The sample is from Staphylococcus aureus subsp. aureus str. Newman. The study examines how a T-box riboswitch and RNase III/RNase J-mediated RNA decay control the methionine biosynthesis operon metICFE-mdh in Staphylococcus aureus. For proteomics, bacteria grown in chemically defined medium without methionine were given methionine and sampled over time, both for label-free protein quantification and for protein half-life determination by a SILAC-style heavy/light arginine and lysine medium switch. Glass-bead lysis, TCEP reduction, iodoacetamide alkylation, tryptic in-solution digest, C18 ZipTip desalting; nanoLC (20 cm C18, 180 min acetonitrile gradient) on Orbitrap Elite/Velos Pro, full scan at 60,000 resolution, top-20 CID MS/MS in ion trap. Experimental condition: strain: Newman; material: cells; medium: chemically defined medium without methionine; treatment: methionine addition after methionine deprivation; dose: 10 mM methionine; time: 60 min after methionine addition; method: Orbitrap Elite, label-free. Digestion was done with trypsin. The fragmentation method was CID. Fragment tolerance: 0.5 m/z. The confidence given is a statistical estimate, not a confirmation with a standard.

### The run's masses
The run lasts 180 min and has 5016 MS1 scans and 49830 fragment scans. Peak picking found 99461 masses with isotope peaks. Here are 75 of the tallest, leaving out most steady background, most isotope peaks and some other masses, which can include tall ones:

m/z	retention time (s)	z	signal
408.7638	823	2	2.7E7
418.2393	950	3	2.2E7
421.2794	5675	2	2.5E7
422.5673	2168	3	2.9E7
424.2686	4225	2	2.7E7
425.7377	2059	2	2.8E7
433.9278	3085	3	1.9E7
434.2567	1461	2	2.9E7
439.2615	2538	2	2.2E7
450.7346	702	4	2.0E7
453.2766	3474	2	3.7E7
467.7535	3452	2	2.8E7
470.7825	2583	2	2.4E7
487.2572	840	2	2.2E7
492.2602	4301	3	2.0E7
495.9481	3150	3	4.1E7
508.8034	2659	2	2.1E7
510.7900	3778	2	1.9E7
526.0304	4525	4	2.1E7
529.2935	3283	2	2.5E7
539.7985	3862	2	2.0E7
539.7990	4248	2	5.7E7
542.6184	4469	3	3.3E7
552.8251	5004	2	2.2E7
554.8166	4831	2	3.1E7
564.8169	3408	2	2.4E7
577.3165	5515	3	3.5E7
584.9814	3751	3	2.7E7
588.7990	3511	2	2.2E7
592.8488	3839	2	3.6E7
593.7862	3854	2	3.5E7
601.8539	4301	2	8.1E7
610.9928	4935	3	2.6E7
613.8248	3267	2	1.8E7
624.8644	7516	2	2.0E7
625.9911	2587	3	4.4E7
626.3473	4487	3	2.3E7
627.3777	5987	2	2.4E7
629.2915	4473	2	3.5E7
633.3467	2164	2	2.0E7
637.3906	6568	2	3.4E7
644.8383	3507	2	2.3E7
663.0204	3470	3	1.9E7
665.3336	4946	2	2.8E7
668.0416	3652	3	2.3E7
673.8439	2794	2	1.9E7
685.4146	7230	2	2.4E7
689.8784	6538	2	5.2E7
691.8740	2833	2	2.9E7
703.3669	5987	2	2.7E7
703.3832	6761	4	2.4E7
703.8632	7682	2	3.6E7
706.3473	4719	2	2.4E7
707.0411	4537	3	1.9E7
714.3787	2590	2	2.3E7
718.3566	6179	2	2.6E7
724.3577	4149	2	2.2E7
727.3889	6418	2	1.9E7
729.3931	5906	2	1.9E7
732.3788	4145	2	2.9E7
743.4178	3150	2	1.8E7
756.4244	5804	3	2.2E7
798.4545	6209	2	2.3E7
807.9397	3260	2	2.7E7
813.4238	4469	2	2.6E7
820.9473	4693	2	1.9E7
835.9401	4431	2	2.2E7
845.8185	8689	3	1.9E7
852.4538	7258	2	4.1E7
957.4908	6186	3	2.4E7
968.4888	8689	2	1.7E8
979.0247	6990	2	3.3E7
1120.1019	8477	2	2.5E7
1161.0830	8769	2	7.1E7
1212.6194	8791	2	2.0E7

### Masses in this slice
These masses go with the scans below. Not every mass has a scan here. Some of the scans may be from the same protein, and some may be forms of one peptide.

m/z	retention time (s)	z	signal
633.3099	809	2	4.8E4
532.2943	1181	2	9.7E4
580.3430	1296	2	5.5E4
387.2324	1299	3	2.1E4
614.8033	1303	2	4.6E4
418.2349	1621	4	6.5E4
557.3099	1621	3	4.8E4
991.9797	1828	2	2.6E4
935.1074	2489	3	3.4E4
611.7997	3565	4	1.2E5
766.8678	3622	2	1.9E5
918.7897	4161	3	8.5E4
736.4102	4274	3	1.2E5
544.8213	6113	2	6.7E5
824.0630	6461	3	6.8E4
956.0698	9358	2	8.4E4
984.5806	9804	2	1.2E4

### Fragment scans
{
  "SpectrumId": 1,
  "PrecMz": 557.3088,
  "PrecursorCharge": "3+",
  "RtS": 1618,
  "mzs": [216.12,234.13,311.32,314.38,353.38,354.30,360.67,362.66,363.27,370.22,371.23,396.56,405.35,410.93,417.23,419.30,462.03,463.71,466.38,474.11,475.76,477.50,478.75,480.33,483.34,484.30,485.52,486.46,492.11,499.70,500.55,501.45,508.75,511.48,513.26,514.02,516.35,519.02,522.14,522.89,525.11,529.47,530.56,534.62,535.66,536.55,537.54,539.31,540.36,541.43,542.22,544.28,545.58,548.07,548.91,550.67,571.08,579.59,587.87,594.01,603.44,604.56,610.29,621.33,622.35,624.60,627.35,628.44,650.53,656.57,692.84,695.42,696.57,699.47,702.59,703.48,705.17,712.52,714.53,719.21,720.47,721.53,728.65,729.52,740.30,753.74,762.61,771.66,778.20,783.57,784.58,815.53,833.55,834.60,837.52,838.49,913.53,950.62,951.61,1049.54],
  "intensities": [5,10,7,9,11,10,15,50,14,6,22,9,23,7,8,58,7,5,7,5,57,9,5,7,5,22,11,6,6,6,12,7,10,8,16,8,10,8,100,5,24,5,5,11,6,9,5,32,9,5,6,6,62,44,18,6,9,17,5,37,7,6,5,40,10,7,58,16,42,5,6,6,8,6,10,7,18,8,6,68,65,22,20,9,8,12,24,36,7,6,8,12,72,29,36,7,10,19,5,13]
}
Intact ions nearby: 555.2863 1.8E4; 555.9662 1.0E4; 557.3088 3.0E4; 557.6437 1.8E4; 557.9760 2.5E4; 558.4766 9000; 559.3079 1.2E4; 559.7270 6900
What each peak is: 522.14 [y9++]; 833.55 [y7+]; 719.21 [b13++]; 720.47 [y6+]; 419.30 [b8++]; 627.35 [b6+]; 475.76 [b9++]; 362.66 [b7++]; 650.53 [b12++]; 621.33 [y5+]; 594.01 [b11++]; 837.52 [b8+]; 834.60 [y7+ isotope]; 762.61 [b14++]; 721.53 [y6+ isotope]; 484.30 [y4+]; 371.23 [y3+]; 950.62 [b9+]; 579.59 [y10++]; 513.26 [b5+]; 628.44 [b6+ isotope]; 1049.54 [b10+]; 815.53 [y7-H2O+]; 516.35 [b10-H2O++]; 622.35 [y5+ isotope]; 234.13 [y2+]; 314.38 [b6++]; 396.56 [b11+++]; 417.23 [y7++]; 603.44 [y5-H2O+]; 838.49 [b8+ isotope]; 466.38 [y4-H2O+]; 951.61 [b9+ isotope]; 610.29 [b6-NH3+]
Interpretation: GRPSDNPLIVHIHSK (confidence 99%)

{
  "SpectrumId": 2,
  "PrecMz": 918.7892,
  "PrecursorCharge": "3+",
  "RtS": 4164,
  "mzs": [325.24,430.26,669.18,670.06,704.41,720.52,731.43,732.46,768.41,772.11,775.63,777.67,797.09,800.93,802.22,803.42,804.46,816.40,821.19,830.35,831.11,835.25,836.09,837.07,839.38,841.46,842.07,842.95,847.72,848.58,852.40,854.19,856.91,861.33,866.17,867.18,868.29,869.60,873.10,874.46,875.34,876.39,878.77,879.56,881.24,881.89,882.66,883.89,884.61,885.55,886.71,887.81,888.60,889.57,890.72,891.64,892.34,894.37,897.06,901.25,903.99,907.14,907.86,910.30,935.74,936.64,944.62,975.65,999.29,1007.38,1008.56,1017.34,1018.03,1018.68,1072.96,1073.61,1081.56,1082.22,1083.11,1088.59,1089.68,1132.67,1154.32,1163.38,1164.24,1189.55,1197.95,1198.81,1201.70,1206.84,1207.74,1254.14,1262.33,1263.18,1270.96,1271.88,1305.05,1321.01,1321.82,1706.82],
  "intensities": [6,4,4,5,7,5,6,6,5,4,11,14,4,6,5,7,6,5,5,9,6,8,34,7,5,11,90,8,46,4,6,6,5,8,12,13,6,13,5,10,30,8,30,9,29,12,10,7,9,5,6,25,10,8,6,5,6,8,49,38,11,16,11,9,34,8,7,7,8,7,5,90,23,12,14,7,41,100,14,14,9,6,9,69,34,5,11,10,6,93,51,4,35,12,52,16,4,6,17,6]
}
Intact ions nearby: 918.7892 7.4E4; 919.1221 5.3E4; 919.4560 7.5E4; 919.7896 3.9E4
What each peak is: 1206.84 [y20++]; 1017.34 [y17++]; 1163.38 [y19++]; 1270.96 [y21++]; 847.72 [y21+++]; 1081.56 [y18++]; 935.74 [y16++]; 878.77 [y15++]; 881.24 [y22+++ or b15-H2O++]; 777.67 [y13++ or b13++]; 1088.59 [y9+]; 869.60 [y15-H2O++]; 775.63 [y6+ or y19+++]; 874.46 [y7+]; 1089.68 [y9+ isotope]; 999.29 [b8+]; 835.25 [y14++]; 704.41 [b6-H2O+]; 975.65 [y8+]; 1201.70 [y10+]; 325.24 [b3-H2O+]; 670.06 [y11++]; 720.52 [y12++]; 430.26 [b4+]
Interpretation: ITQSYEYNSDNTHILTVEEIKEK (confidence 99%)

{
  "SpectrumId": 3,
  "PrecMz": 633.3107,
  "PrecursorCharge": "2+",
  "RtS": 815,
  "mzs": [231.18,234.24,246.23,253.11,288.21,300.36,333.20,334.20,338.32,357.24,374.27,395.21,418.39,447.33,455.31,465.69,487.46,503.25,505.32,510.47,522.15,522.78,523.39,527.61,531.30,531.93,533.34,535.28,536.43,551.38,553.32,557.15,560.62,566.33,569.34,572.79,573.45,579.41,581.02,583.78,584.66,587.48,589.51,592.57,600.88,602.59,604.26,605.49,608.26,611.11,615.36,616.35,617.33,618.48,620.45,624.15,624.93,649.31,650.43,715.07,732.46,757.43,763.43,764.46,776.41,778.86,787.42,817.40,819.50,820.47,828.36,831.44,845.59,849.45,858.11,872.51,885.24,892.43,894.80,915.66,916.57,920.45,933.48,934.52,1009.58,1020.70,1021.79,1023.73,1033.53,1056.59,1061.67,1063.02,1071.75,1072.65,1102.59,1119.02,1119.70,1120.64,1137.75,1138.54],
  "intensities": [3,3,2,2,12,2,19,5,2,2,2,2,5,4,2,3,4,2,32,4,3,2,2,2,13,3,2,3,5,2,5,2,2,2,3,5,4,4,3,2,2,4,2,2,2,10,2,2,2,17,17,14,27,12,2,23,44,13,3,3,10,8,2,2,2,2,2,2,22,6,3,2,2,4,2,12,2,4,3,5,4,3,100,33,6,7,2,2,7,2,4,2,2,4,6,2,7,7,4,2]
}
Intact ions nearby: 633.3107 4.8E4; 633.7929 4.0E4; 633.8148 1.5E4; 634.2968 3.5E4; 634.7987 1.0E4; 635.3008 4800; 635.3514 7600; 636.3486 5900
What each peak is: 933.48 [y8+]; 934.52 [y8+ isotope]; 617.33 [y5+]; 624.15 [prec-H2O++]; 819.50 [y7+]; 333.20 [b2+]; 649.31 [b5+]; 531.30 [y9++]; 618.48 [y5+ isotope]; 732.46 [y6+]; 1119.70 [b9+]; 1020.70 [b8+]; 820.47 [y7+ isotope]; 1102.59 [b9-NH3+]; 1061.67 [y9+]; 447.33 [b3+]; 892.43 [b7+]; 650.43 [b5+ isotope]; 503.25 [y4+]; 374.27 [y3+]; 1021.79 [b8+ isotope]
Interpretation: (+57.02)-FKNSDNEQVK (confidence 85%) or anything else (confidence 15%)

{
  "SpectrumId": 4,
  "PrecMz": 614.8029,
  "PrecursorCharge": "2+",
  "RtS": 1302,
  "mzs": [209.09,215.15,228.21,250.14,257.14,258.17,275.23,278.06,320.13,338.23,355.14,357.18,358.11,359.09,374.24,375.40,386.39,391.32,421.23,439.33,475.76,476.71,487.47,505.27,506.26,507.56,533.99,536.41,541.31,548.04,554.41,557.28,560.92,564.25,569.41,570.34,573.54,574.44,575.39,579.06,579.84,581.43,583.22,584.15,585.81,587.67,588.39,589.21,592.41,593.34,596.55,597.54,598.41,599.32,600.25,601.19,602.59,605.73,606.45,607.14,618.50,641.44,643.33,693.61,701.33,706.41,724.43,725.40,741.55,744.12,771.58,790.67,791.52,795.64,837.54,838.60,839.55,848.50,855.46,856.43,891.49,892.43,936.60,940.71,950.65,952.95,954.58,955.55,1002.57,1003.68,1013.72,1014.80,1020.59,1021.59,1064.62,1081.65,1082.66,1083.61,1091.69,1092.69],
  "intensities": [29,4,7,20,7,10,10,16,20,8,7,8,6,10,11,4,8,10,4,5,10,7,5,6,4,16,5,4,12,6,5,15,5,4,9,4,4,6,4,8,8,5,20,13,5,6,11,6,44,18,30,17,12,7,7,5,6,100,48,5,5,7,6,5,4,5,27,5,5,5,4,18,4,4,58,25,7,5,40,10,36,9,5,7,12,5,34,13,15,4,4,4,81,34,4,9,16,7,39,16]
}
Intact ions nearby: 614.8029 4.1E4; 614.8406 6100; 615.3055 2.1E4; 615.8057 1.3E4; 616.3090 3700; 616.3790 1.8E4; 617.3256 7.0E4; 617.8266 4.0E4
What each peak is: 605.73 [prec-H2O++]; 1020.59 [y9+]; 837.54 [b8-H2O+]; 855.46 [b8+]; 1091.69 [y10+]; 891.49 [y8+]; 954.58 [b9+]; 1021.59 [y9+ isotope]; 209.09 [b2+]; 724.43 [b7+]; 838.60 [b8-H2O+ isotope]; 320.13 [b3-H2O+]; 790.67 [y7+]; 1082.66 [b10+]; 1092.69 [y10+ isotope]; 1002.57 [y9-H2O+]; 955.55 [b9+ isotope]; 374.24 [y3+]; 856.43 [b8+ isotope]; 275.23 [y2+]; 258.17 [y2-NH3+]; 892.43 [y8+ isotope]; 338.23 [b3+]; 1083.61 [b10+ isotope]; 505.27 [y4+]; 706.41 [b7-H2O+]; 439.33 [b4+]; 936.60 [b9-H2O+]; 725.40 [b7+ isotope]; 618.50 [y5+]; 1064.62 [b10-H2O+]; 791.52 [y7+ isotope]; 421.23 [b4-H2O+]; 375.40 [y3+ isotope]
Interpretation: HAETGDIMVQK (confidence 99%)

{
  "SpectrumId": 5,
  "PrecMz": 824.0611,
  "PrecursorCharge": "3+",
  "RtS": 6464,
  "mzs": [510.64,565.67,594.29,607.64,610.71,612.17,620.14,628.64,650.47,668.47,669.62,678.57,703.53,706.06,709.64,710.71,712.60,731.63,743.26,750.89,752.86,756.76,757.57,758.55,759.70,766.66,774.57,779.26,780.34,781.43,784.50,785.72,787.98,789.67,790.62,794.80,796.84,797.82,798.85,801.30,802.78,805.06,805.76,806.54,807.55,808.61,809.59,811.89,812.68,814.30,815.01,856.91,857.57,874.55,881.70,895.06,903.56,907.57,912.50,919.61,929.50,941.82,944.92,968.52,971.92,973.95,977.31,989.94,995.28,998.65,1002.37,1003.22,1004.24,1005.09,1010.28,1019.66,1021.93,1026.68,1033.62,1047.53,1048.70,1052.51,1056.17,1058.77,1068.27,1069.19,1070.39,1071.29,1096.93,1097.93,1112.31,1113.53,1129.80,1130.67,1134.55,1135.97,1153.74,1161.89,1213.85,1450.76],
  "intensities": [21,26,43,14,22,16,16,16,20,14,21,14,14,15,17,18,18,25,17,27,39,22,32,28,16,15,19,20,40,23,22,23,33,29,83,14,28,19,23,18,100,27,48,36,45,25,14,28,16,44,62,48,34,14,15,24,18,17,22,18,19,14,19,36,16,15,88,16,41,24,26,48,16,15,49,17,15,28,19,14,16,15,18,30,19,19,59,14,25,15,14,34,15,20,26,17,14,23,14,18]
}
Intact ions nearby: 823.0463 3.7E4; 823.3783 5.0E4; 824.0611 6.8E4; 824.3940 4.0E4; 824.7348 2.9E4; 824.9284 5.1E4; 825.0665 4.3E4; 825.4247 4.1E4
What each peak is: 977.31 [y17++]; 1070.39 [y19++ or b19++]; 856.91 [b15++]; 807.55 [b14++]; 752.86 [y13++]; 757.57 [y7+]; 1026.68 [y18++]; 1134.55 [y10+]; 912.50 [y16++]; 801.30 [b8-NH3+]; 1450.76 [b13+]; 1019.66 [y9+]; 668.47 [b12++]
Interpretation: DSQSVETAM(+15.99)RDVDYVFHAAALK picked at isotope +1 (confidence 98%)

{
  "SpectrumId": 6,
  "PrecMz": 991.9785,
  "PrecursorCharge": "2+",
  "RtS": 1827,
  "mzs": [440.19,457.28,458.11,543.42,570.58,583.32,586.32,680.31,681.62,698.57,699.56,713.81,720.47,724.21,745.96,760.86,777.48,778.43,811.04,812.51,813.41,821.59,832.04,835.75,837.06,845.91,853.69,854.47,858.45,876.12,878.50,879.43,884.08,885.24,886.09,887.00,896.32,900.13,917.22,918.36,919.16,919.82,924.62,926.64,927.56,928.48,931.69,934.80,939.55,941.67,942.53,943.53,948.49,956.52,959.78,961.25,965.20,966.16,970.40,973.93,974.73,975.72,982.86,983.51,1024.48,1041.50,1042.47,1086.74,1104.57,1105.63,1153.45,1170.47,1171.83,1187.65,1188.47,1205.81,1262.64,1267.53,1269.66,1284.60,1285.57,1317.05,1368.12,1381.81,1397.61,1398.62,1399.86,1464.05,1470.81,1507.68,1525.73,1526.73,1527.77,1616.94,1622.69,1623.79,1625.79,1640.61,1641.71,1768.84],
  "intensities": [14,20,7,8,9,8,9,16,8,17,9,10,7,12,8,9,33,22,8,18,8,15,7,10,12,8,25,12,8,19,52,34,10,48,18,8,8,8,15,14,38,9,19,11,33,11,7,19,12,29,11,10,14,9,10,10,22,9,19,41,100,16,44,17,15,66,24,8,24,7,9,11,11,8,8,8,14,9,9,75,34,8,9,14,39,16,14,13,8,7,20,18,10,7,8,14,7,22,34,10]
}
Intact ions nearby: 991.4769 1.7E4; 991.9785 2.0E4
What each peak is: 1284.60 [y11+]; 1041.50 [y9+]; 878.50 [y8+]; 885.24 [y15++]; 982.86 [prec-H2O++]; 1397.61 [y12+]; 1285.57 [y11+ isotope]; 879.43 [y8+ isotope]; 777.48 [y7+]; 941.67 [b8+]; 1104.57 [b9+]; 1042.47 [y9+ isotope]; 457.28 [b4+]; 1525.73 [y13+]; 934.80 [y16++]; 812.51 [b7+]; 1526.73 [y13+ isotope]; 698.57 [b6+]; 1398.62 [y12+ isotope]; 1024.48 [y9-NH3+]; 1623.79 [y14-NH3+]; 440.19 [b4-NH3+ or y8++]; 1262.64 [b11+]; 942.53 [b8+ isotope]; 1170.47 [y10+]; 1768.84 [y15+]; 1267.53 [y11-NH3+]; 699.56 [b6+ isotope]; 813.41 [b7+ isotope]; 1622.69 [y14-H2O+]; 1205.81 [b10+]; 681.62 [b6-NH3+]; 1086.74 [b9-H2O+]; 1187.65 [b10-H2O+]; 720.47 [y6+]; 1105.63 [b9+ isotope]; 458.11 [b4+ isotope]; 1507.68 [y13-H2O+]
Interpretation: NVKDKINEYTGSNNEEK picked at isotope +1 (confidence 99%)

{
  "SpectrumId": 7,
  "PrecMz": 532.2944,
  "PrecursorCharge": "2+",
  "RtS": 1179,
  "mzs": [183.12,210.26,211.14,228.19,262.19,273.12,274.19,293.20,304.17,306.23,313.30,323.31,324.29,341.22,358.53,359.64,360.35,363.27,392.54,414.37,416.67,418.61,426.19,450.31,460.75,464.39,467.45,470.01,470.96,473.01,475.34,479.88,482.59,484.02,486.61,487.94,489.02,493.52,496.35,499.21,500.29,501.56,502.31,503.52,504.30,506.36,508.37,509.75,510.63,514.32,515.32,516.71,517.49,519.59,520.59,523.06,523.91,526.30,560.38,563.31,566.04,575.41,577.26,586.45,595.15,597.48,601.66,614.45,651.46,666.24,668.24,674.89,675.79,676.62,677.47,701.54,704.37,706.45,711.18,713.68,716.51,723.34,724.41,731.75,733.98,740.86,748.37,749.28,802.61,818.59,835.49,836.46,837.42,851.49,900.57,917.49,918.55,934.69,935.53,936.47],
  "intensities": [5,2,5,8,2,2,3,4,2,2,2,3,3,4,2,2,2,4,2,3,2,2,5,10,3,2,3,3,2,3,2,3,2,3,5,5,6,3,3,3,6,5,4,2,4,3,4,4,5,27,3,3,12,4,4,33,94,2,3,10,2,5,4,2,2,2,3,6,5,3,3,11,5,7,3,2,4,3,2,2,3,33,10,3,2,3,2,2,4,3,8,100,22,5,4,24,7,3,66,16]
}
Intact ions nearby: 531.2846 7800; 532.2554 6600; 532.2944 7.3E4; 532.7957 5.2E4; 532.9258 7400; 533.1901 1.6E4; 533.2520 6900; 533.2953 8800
What each peak is: 836.46 [y7+]; 935.53 [y8+]; 723.34 [y6+]; 523.06 [prec-H2O++]; 917.49 [b8+]; 837.42 [y7+ isotope]; 936.47 [y8+ isotope]; 450.31 [y4+]; 724.41 [y6+ isotope]; 563.31 [y5+]; 228.19 [b2+]; 614.45 [b5+]; 211.14 [b2-NH3+]; 341.22 [b3+]; 363.27 [y3+]; 323.31 [b3-H2O+]; 210.26 [b2-H2O+]; 262.19 [y2+]; 313.30 [a3+]
Interpretation: KVIC(+57.02)LSTDK (confidence 99%)

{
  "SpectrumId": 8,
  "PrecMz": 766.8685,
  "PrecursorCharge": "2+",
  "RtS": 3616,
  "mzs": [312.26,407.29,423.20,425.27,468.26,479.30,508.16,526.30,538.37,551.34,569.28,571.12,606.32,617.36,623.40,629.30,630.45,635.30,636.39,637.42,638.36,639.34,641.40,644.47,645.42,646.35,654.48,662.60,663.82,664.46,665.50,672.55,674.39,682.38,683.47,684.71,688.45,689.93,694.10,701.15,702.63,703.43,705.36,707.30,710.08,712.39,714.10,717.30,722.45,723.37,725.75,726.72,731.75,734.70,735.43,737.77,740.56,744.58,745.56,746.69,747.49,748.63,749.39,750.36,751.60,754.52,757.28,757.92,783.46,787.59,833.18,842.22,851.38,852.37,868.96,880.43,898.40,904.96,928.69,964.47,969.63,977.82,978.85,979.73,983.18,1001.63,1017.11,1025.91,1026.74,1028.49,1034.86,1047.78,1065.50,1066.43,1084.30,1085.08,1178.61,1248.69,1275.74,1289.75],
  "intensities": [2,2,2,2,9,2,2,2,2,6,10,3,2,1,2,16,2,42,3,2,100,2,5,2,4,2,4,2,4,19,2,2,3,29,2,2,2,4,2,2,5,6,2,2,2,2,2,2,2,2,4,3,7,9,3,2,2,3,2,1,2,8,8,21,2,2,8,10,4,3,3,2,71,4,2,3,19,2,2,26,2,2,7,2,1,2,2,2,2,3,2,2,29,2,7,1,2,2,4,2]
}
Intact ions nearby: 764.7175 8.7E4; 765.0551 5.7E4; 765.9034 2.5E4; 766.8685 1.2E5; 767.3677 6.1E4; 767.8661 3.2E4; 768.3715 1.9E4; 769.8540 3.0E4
What each peak is: 638.36 [y11++]; 851.38 [y7+]; 635.30 [y5+]; 1065.50 [y9+]; 682.38 [b7+]; 964.47 [y8+]; 750.36 [y6+]; 898.40 [b9+]; 664.46 [b7-H2O+]; 629.30 [y11-H2O++]; 569.28 [b6+]; 757.92 [prec-H2O++]; 468.26 [b5+]; 551.34 [b6-H2O+]; 1275.74 [y11+]; 783.46 [b8+]; 852.37 [y7+ isotope]; 880.43 [b9-H2O+]; 636.39 [y5+ isotope]; 1178.61 [y10+]; 1066.43 [y9+ isotope]; 423.20 [y3+]; 683.47 [b7+ isotope]; 665.50 [b7-H2O+ isotope]
Interpretation: AGEPLTITDPDM(+15.99)TR (confidence 99%)

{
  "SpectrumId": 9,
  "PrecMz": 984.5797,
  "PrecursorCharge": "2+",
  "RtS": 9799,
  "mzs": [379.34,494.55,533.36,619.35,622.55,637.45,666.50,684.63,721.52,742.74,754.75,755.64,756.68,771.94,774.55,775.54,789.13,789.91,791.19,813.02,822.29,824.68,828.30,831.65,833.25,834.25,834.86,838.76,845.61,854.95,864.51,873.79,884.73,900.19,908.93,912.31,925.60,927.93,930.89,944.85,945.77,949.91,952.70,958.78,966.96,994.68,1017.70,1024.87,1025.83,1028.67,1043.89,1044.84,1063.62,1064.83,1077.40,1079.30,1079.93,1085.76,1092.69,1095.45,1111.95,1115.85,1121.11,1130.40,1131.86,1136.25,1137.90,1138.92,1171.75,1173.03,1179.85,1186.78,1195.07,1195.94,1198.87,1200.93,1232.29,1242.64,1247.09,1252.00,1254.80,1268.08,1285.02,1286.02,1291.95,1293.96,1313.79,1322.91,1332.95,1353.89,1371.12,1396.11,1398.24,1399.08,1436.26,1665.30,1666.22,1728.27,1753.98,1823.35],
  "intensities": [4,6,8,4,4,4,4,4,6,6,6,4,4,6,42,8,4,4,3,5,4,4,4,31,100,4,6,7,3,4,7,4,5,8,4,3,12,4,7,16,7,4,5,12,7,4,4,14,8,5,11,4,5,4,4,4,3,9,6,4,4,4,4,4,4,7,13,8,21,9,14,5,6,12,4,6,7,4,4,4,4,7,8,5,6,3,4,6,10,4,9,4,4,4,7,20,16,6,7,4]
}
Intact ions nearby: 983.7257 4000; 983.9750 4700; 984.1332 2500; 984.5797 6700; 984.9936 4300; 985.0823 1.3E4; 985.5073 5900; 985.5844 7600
What each peak is: 833.25 [y18++]; 774.55 [y8+]; 831.65 [y9+]; 1171.75 [y13+]; 1665.30 [y18+]; 944.85 [y10+]; 1666.22 [y18+ isotope]; 1024.87 [b10+]; 1137.90 [b11+]; 925.60 [b9+]; 1043.89 [y11+]; 1025.83 [b10+ isotope]; 533.36 [y5+]; 1138.92 [b11+ isotope]; 1285.02 [y14+]; 775.54 [y8+ isotope]; 945.77 [y10+ isotope]; 1322.91 [b14+]; 1195.07 [b12+]; 1286.02 [y14+ isotope]; 666.50 [b6-H2O+]; 684.63 [b6+]; 1044.84 [y11+ isotope]; 1252.00 [b13+]
Interpretation: (+57.02)-FVPGILIGAVIGGAISLADK (confidence 75%) or anything else (confidence 25%)

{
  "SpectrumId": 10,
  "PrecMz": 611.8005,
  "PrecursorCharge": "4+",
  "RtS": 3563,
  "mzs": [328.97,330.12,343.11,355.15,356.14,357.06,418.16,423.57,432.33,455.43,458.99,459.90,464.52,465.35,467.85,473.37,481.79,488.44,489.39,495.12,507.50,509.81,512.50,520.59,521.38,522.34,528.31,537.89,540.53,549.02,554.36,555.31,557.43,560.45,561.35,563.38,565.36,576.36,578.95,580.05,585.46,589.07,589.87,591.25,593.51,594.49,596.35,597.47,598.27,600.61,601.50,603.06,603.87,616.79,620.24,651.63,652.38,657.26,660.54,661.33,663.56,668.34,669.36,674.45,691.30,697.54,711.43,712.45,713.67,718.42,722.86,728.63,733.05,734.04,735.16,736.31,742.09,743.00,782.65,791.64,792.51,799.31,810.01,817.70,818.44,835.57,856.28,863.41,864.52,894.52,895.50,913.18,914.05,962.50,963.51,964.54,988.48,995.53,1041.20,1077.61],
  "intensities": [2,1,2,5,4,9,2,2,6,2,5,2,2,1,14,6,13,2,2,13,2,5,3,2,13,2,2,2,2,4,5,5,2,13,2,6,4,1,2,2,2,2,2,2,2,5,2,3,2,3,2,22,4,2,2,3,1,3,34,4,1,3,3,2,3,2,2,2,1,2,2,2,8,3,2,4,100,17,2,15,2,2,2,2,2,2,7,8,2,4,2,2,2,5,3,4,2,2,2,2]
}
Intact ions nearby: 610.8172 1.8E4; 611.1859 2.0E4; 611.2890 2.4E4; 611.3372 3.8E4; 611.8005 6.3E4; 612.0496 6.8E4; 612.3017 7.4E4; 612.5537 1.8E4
What each peak is: 742.09 [y13++]; 660.54 [y12++]; 791.64 [y14++]; 521.38 [b4+]; 495.12 [y13+++]; 560.45 [y10++]; 733.05 [y13-H2O++]; 863.41 [b7+]; 620.24 [b5+]; 864.52 [b7+ isotope]; 522.34 [b4+ isotope]
Interpretation: YKDNVNEVYSLTGAHFSDEKK (confidence 99%)

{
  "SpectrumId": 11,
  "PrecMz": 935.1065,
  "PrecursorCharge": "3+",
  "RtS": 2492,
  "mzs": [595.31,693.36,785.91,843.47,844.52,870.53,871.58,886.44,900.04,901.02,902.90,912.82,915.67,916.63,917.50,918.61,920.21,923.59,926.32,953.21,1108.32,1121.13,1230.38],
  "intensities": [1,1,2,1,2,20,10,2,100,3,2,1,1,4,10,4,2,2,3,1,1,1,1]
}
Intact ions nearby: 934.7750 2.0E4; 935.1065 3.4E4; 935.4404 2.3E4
What each peak is: nothing assigned
Interpretation: not identified

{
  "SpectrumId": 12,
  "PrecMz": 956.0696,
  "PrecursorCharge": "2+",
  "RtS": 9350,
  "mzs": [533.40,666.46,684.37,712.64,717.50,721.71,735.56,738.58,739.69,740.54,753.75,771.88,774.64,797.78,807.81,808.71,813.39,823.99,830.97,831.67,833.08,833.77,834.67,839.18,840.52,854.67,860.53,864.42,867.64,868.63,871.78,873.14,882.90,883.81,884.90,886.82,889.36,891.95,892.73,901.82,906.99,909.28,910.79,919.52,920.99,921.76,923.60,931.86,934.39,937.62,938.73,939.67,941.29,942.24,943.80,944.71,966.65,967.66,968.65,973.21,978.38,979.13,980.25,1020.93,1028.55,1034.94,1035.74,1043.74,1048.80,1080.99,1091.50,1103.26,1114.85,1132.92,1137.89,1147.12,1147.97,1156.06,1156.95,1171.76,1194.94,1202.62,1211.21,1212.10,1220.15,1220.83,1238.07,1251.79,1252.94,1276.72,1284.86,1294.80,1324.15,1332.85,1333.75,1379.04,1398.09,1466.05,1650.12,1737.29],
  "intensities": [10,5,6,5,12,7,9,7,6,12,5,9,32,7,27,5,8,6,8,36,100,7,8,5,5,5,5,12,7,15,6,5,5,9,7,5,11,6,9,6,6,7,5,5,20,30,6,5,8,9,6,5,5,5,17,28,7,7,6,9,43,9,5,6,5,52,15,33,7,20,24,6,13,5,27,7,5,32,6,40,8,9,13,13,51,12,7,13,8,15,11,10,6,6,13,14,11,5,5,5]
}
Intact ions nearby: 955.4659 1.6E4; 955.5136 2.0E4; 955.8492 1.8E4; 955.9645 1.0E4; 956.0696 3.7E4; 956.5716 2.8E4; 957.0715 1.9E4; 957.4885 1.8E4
What each peak is: 833.08 [y18++]; 1171.76 [y13+]; 831.67 [y9+]; 1043.74 [y11+]; 774.64 [y8+]; 944.71 [y10+]; 1137.89 [b12+]; 1080.99 [b11+]; 868.63 [b9+]; 1379.04 [b15+]; 1114.85 [y12+]; 740.54 [b7+]; 717.50 [y7+]; 1398.09 [y15+]; 1284.86 [y14+]; 533.40 [y5+]; 1194.94 [b13+]; 967.66 [b10+]; 797.78 [b8+]; 968.65 [b10+ isotope]; 1650.12 [b18+]; 1466.05 [b16+]; 882.90 [y19++]; 712.64 [a7+]
Interpretation: FVPGILIGAVIGGAISLADK (confidence 99%)

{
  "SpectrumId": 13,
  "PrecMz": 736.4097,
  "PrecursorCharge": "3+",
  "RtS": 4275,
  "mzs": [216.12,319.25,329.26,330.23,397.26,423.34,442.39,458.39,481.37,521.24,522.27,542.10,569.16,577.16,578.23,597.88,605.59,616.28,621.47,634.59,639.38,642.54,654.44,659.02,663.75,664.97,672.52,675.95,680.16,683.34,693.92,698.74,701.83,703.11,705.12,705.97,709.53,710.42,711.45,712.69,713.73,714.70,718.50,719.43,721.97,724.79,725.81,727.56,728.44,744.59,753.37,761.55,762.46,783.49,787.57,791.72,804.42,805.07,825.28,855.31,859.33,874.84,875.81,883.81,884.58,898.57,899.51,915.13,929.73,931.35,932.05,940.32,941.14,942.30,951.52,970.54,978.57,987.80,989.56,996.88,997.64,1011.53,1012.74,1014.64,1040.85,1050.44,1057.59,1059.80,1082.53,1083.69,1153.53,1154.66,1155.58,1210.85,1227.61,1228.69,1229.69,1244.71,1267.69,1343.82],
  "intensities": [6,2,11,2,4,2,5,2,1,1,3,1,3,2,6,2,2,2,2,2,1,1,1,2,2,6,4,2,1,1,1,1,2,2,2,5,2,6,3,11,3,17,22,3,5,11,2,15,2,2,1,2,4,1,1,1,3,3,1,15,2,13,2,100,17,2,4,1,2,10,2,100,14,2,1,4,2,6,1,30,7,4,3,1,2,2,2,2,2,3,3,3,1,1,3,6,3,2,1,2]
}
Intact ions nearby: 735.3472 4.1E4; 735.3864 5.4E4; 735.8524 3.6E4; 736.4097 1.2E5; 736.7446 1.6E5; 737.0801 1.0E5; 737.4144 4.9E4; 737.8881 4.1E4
What each peak is: 883.81 [y16++]; 940.32 [y17++]; 996.88 [y18++]; 855.31 [y15++]; 874.84 [y16-H2O++ or y16-NH3++]; 329.26 [b3+]; 931.35 [y17-H2O++]; 216.12 [b2+]; 442.39 [b4+]; 804.42 [y14++]; 577.16 [y10++]
Interpretation: TNIIGTENVLQSAIHQNVKK (confidence 99%)

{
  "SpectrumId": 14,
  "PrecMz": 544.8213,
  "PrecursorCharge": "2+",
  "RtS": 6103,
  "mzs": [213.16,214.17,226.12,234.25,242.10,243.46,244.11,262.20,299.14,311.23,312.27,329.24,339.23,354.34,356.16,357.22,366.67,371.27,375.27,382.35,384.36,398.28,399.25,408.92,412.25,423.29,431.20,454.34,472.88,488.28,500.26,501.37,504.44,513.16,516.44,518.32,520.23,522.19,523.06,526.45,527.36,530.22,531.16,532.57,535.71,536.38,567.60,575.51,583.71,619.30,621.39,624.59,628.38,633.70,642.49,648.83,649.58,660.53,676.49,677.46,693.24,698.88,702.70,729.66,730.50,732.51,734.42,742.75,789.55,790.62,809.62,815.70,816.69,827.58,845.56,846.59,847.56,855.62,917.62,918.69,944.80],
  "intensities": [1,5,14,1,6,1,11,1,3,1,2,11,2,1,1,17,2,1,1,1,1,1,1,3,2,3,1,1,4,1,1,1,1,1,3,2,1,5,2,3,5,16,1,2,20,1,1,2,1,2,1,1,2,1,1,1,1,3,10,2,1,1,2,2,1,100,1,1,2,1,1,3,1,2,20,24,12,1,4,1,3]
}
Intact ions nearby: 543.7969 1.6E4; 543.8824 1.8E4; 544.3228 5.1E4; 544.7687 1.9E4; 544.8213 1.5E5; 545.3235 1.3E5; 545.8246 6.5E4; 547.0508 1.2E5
What each peak is: 732.51 [y6+]; 535.71 [prec-H2O++]; 845.56 [y7+]; 357.22 [b4+]; 226.12 [b3-H2O+]; 244.11 [b3+]; 329.24 [a4+]; 522.19 [y4+]; 472.88 [y8++]; 423.29 [y7++]; 516.44 [y9++]; 523.06 [y4+ isotope]
Interpretation: GSVIPLFIDK (confidence 99%)

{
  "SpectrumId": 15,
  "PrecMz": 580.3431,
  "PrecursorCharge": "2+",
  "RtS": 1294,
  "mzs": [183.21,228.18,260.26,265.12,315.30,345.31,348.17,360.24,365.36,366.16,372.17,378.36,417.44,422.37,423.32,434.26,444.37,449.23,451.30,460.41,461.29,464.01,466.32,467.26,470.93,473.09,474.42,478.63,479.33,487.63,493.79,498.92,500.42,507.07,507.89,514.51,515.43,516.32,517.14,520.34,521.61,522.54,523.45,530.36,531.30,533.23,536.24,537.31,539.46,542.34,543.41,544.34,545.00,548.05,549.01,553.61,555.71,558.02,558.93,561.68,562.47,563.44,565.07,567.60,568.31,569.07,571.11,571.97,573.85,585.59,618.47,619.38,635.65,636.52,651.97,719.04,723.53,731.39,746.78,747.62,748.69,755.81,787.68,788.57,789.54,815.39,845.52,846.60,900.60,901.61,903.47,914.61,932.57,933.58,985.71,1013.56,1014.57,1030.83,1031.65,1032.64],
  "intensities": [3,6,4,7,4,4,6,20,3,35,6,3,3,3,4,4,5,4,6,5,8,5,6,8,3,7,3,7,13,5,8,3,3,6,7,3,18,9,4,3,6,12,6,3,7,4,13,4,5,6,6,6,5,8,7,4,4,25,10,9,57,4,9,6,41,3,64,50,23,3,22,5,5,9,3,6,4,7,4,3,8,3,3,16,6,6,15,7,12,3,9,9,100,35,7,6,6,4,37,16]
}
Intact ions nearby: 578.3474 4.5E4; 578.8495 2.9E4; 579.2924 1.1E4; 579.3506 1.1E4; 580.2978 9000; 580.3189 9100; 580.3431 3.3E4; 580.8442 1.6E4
What each peak is: 932.57 [y10+]; 571.11 [prec-H2O++]; 1031.65 [y11+]; 366.16 [y7++]; 933.58 [y10+ isotope]; 618.47 [y6+]; 1032.64 [y11+ isotope]; 788.57 [y8+]; 845.52 [y9+]; 914.61 [y10-H2O+]; 531.30 [y5+]; 985.71 [b11+]; 846.60 [y9+ isotope]; 1014.57 [y11-NH3+]; 542.34 [b6+]; 789.54 [y8+ isotope]; 228.18 [b2+]; 619.38 [y6+ isotope]; 444.37 [y4+]; 345.31 [y3+]; 315.30 [b3+]
Interpretation: KVSGGLSSVAVR (confidence 99%)

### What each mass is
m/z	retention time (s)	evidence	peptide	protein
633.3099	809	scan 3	(+57.02)-FKNSDNEQVK	Uncharacterized protein (A0A0H3KGW2)
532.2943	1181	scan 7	KVIC(+57.02)LSTDK	capE
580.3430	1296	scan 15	KVSGGLSSVAVR	Threonylcarbamoyl-AMP synthase (A0A0H3K9Q8)
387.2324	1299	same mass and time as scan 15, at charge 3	KVSGGLSSVAVR	Threonylcarbamoyl-AMP synthase (A0A0H3K9Q8)
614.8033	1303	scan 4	HAETGDIMVQK	capE
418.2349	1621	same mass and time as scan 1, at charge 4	GRPSDNPLIVHIHSK	Threonylcarbamoyl-AMP synthase (A0A0H3K9Q8)
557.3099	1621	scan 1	GRPSDNPLIVHIHSK	Threonylcarbamoyl-AMP synthase (A0A0H3K9Q8)
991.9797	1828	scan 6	NVKDKINEYTGSNNEEK picked at isotope +1	Uncharacterized protein (A0A0H3KGW2)
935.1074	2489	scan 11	no label	-
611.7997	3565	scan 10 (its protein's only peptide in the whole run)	YKDNVNEVYSLTGAHFSDEKK	Putative phi ETA-like protein (A0A8G2HZT1) (rests on one peptide)
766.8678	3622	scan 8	AGEPLTITDPDM(+15.99)TR	capE
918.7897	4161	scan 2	ITQSYEYNSDNTHILTVEEIKEK	capE
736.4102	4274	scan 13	TNIIGTENVLQSAIHQNVKK	capE
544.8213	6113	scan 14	GSVIPLFIDK	capE
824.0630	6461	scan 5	DSQSVETAM(+15.99)RDVDYVFHAAALK picked at isotope +1	capE
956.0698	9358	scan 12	FVPGILIGAVIGGAISLADK	Uncharacterized protein (A0A0H3KHI4)
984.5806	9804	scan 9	(+57.02)-FVPGILIGAVIGGAISLADK (uncertain)	Uncharacterized protein (A0A0H3KHI4), if the peptide is right

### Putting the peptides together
- Scans 1 and 15: 2 peptides of Threonylcarbamoyl-AMP synthase (NWMN_2020, A0A0H3K9Q8). These scans cover residues 62-76 and 116-127 of its 348 residues.
- Scans 2, 4, 5, 7, 8, 13 and 14: 7 peptides of UDP-glucose 4-epimerase (capE, A0A0H3K6B9). These scans cover residues 63-84, 99-126, 172-181, 184-197, 215-225 and 301-323 of its 342 residues.
- Scans 3 and 6: 2 peptides of Uncharacterized protein (NWMN_1526, A0A0H3KGW2). These scans cover residues 14-40 of its 48 residues.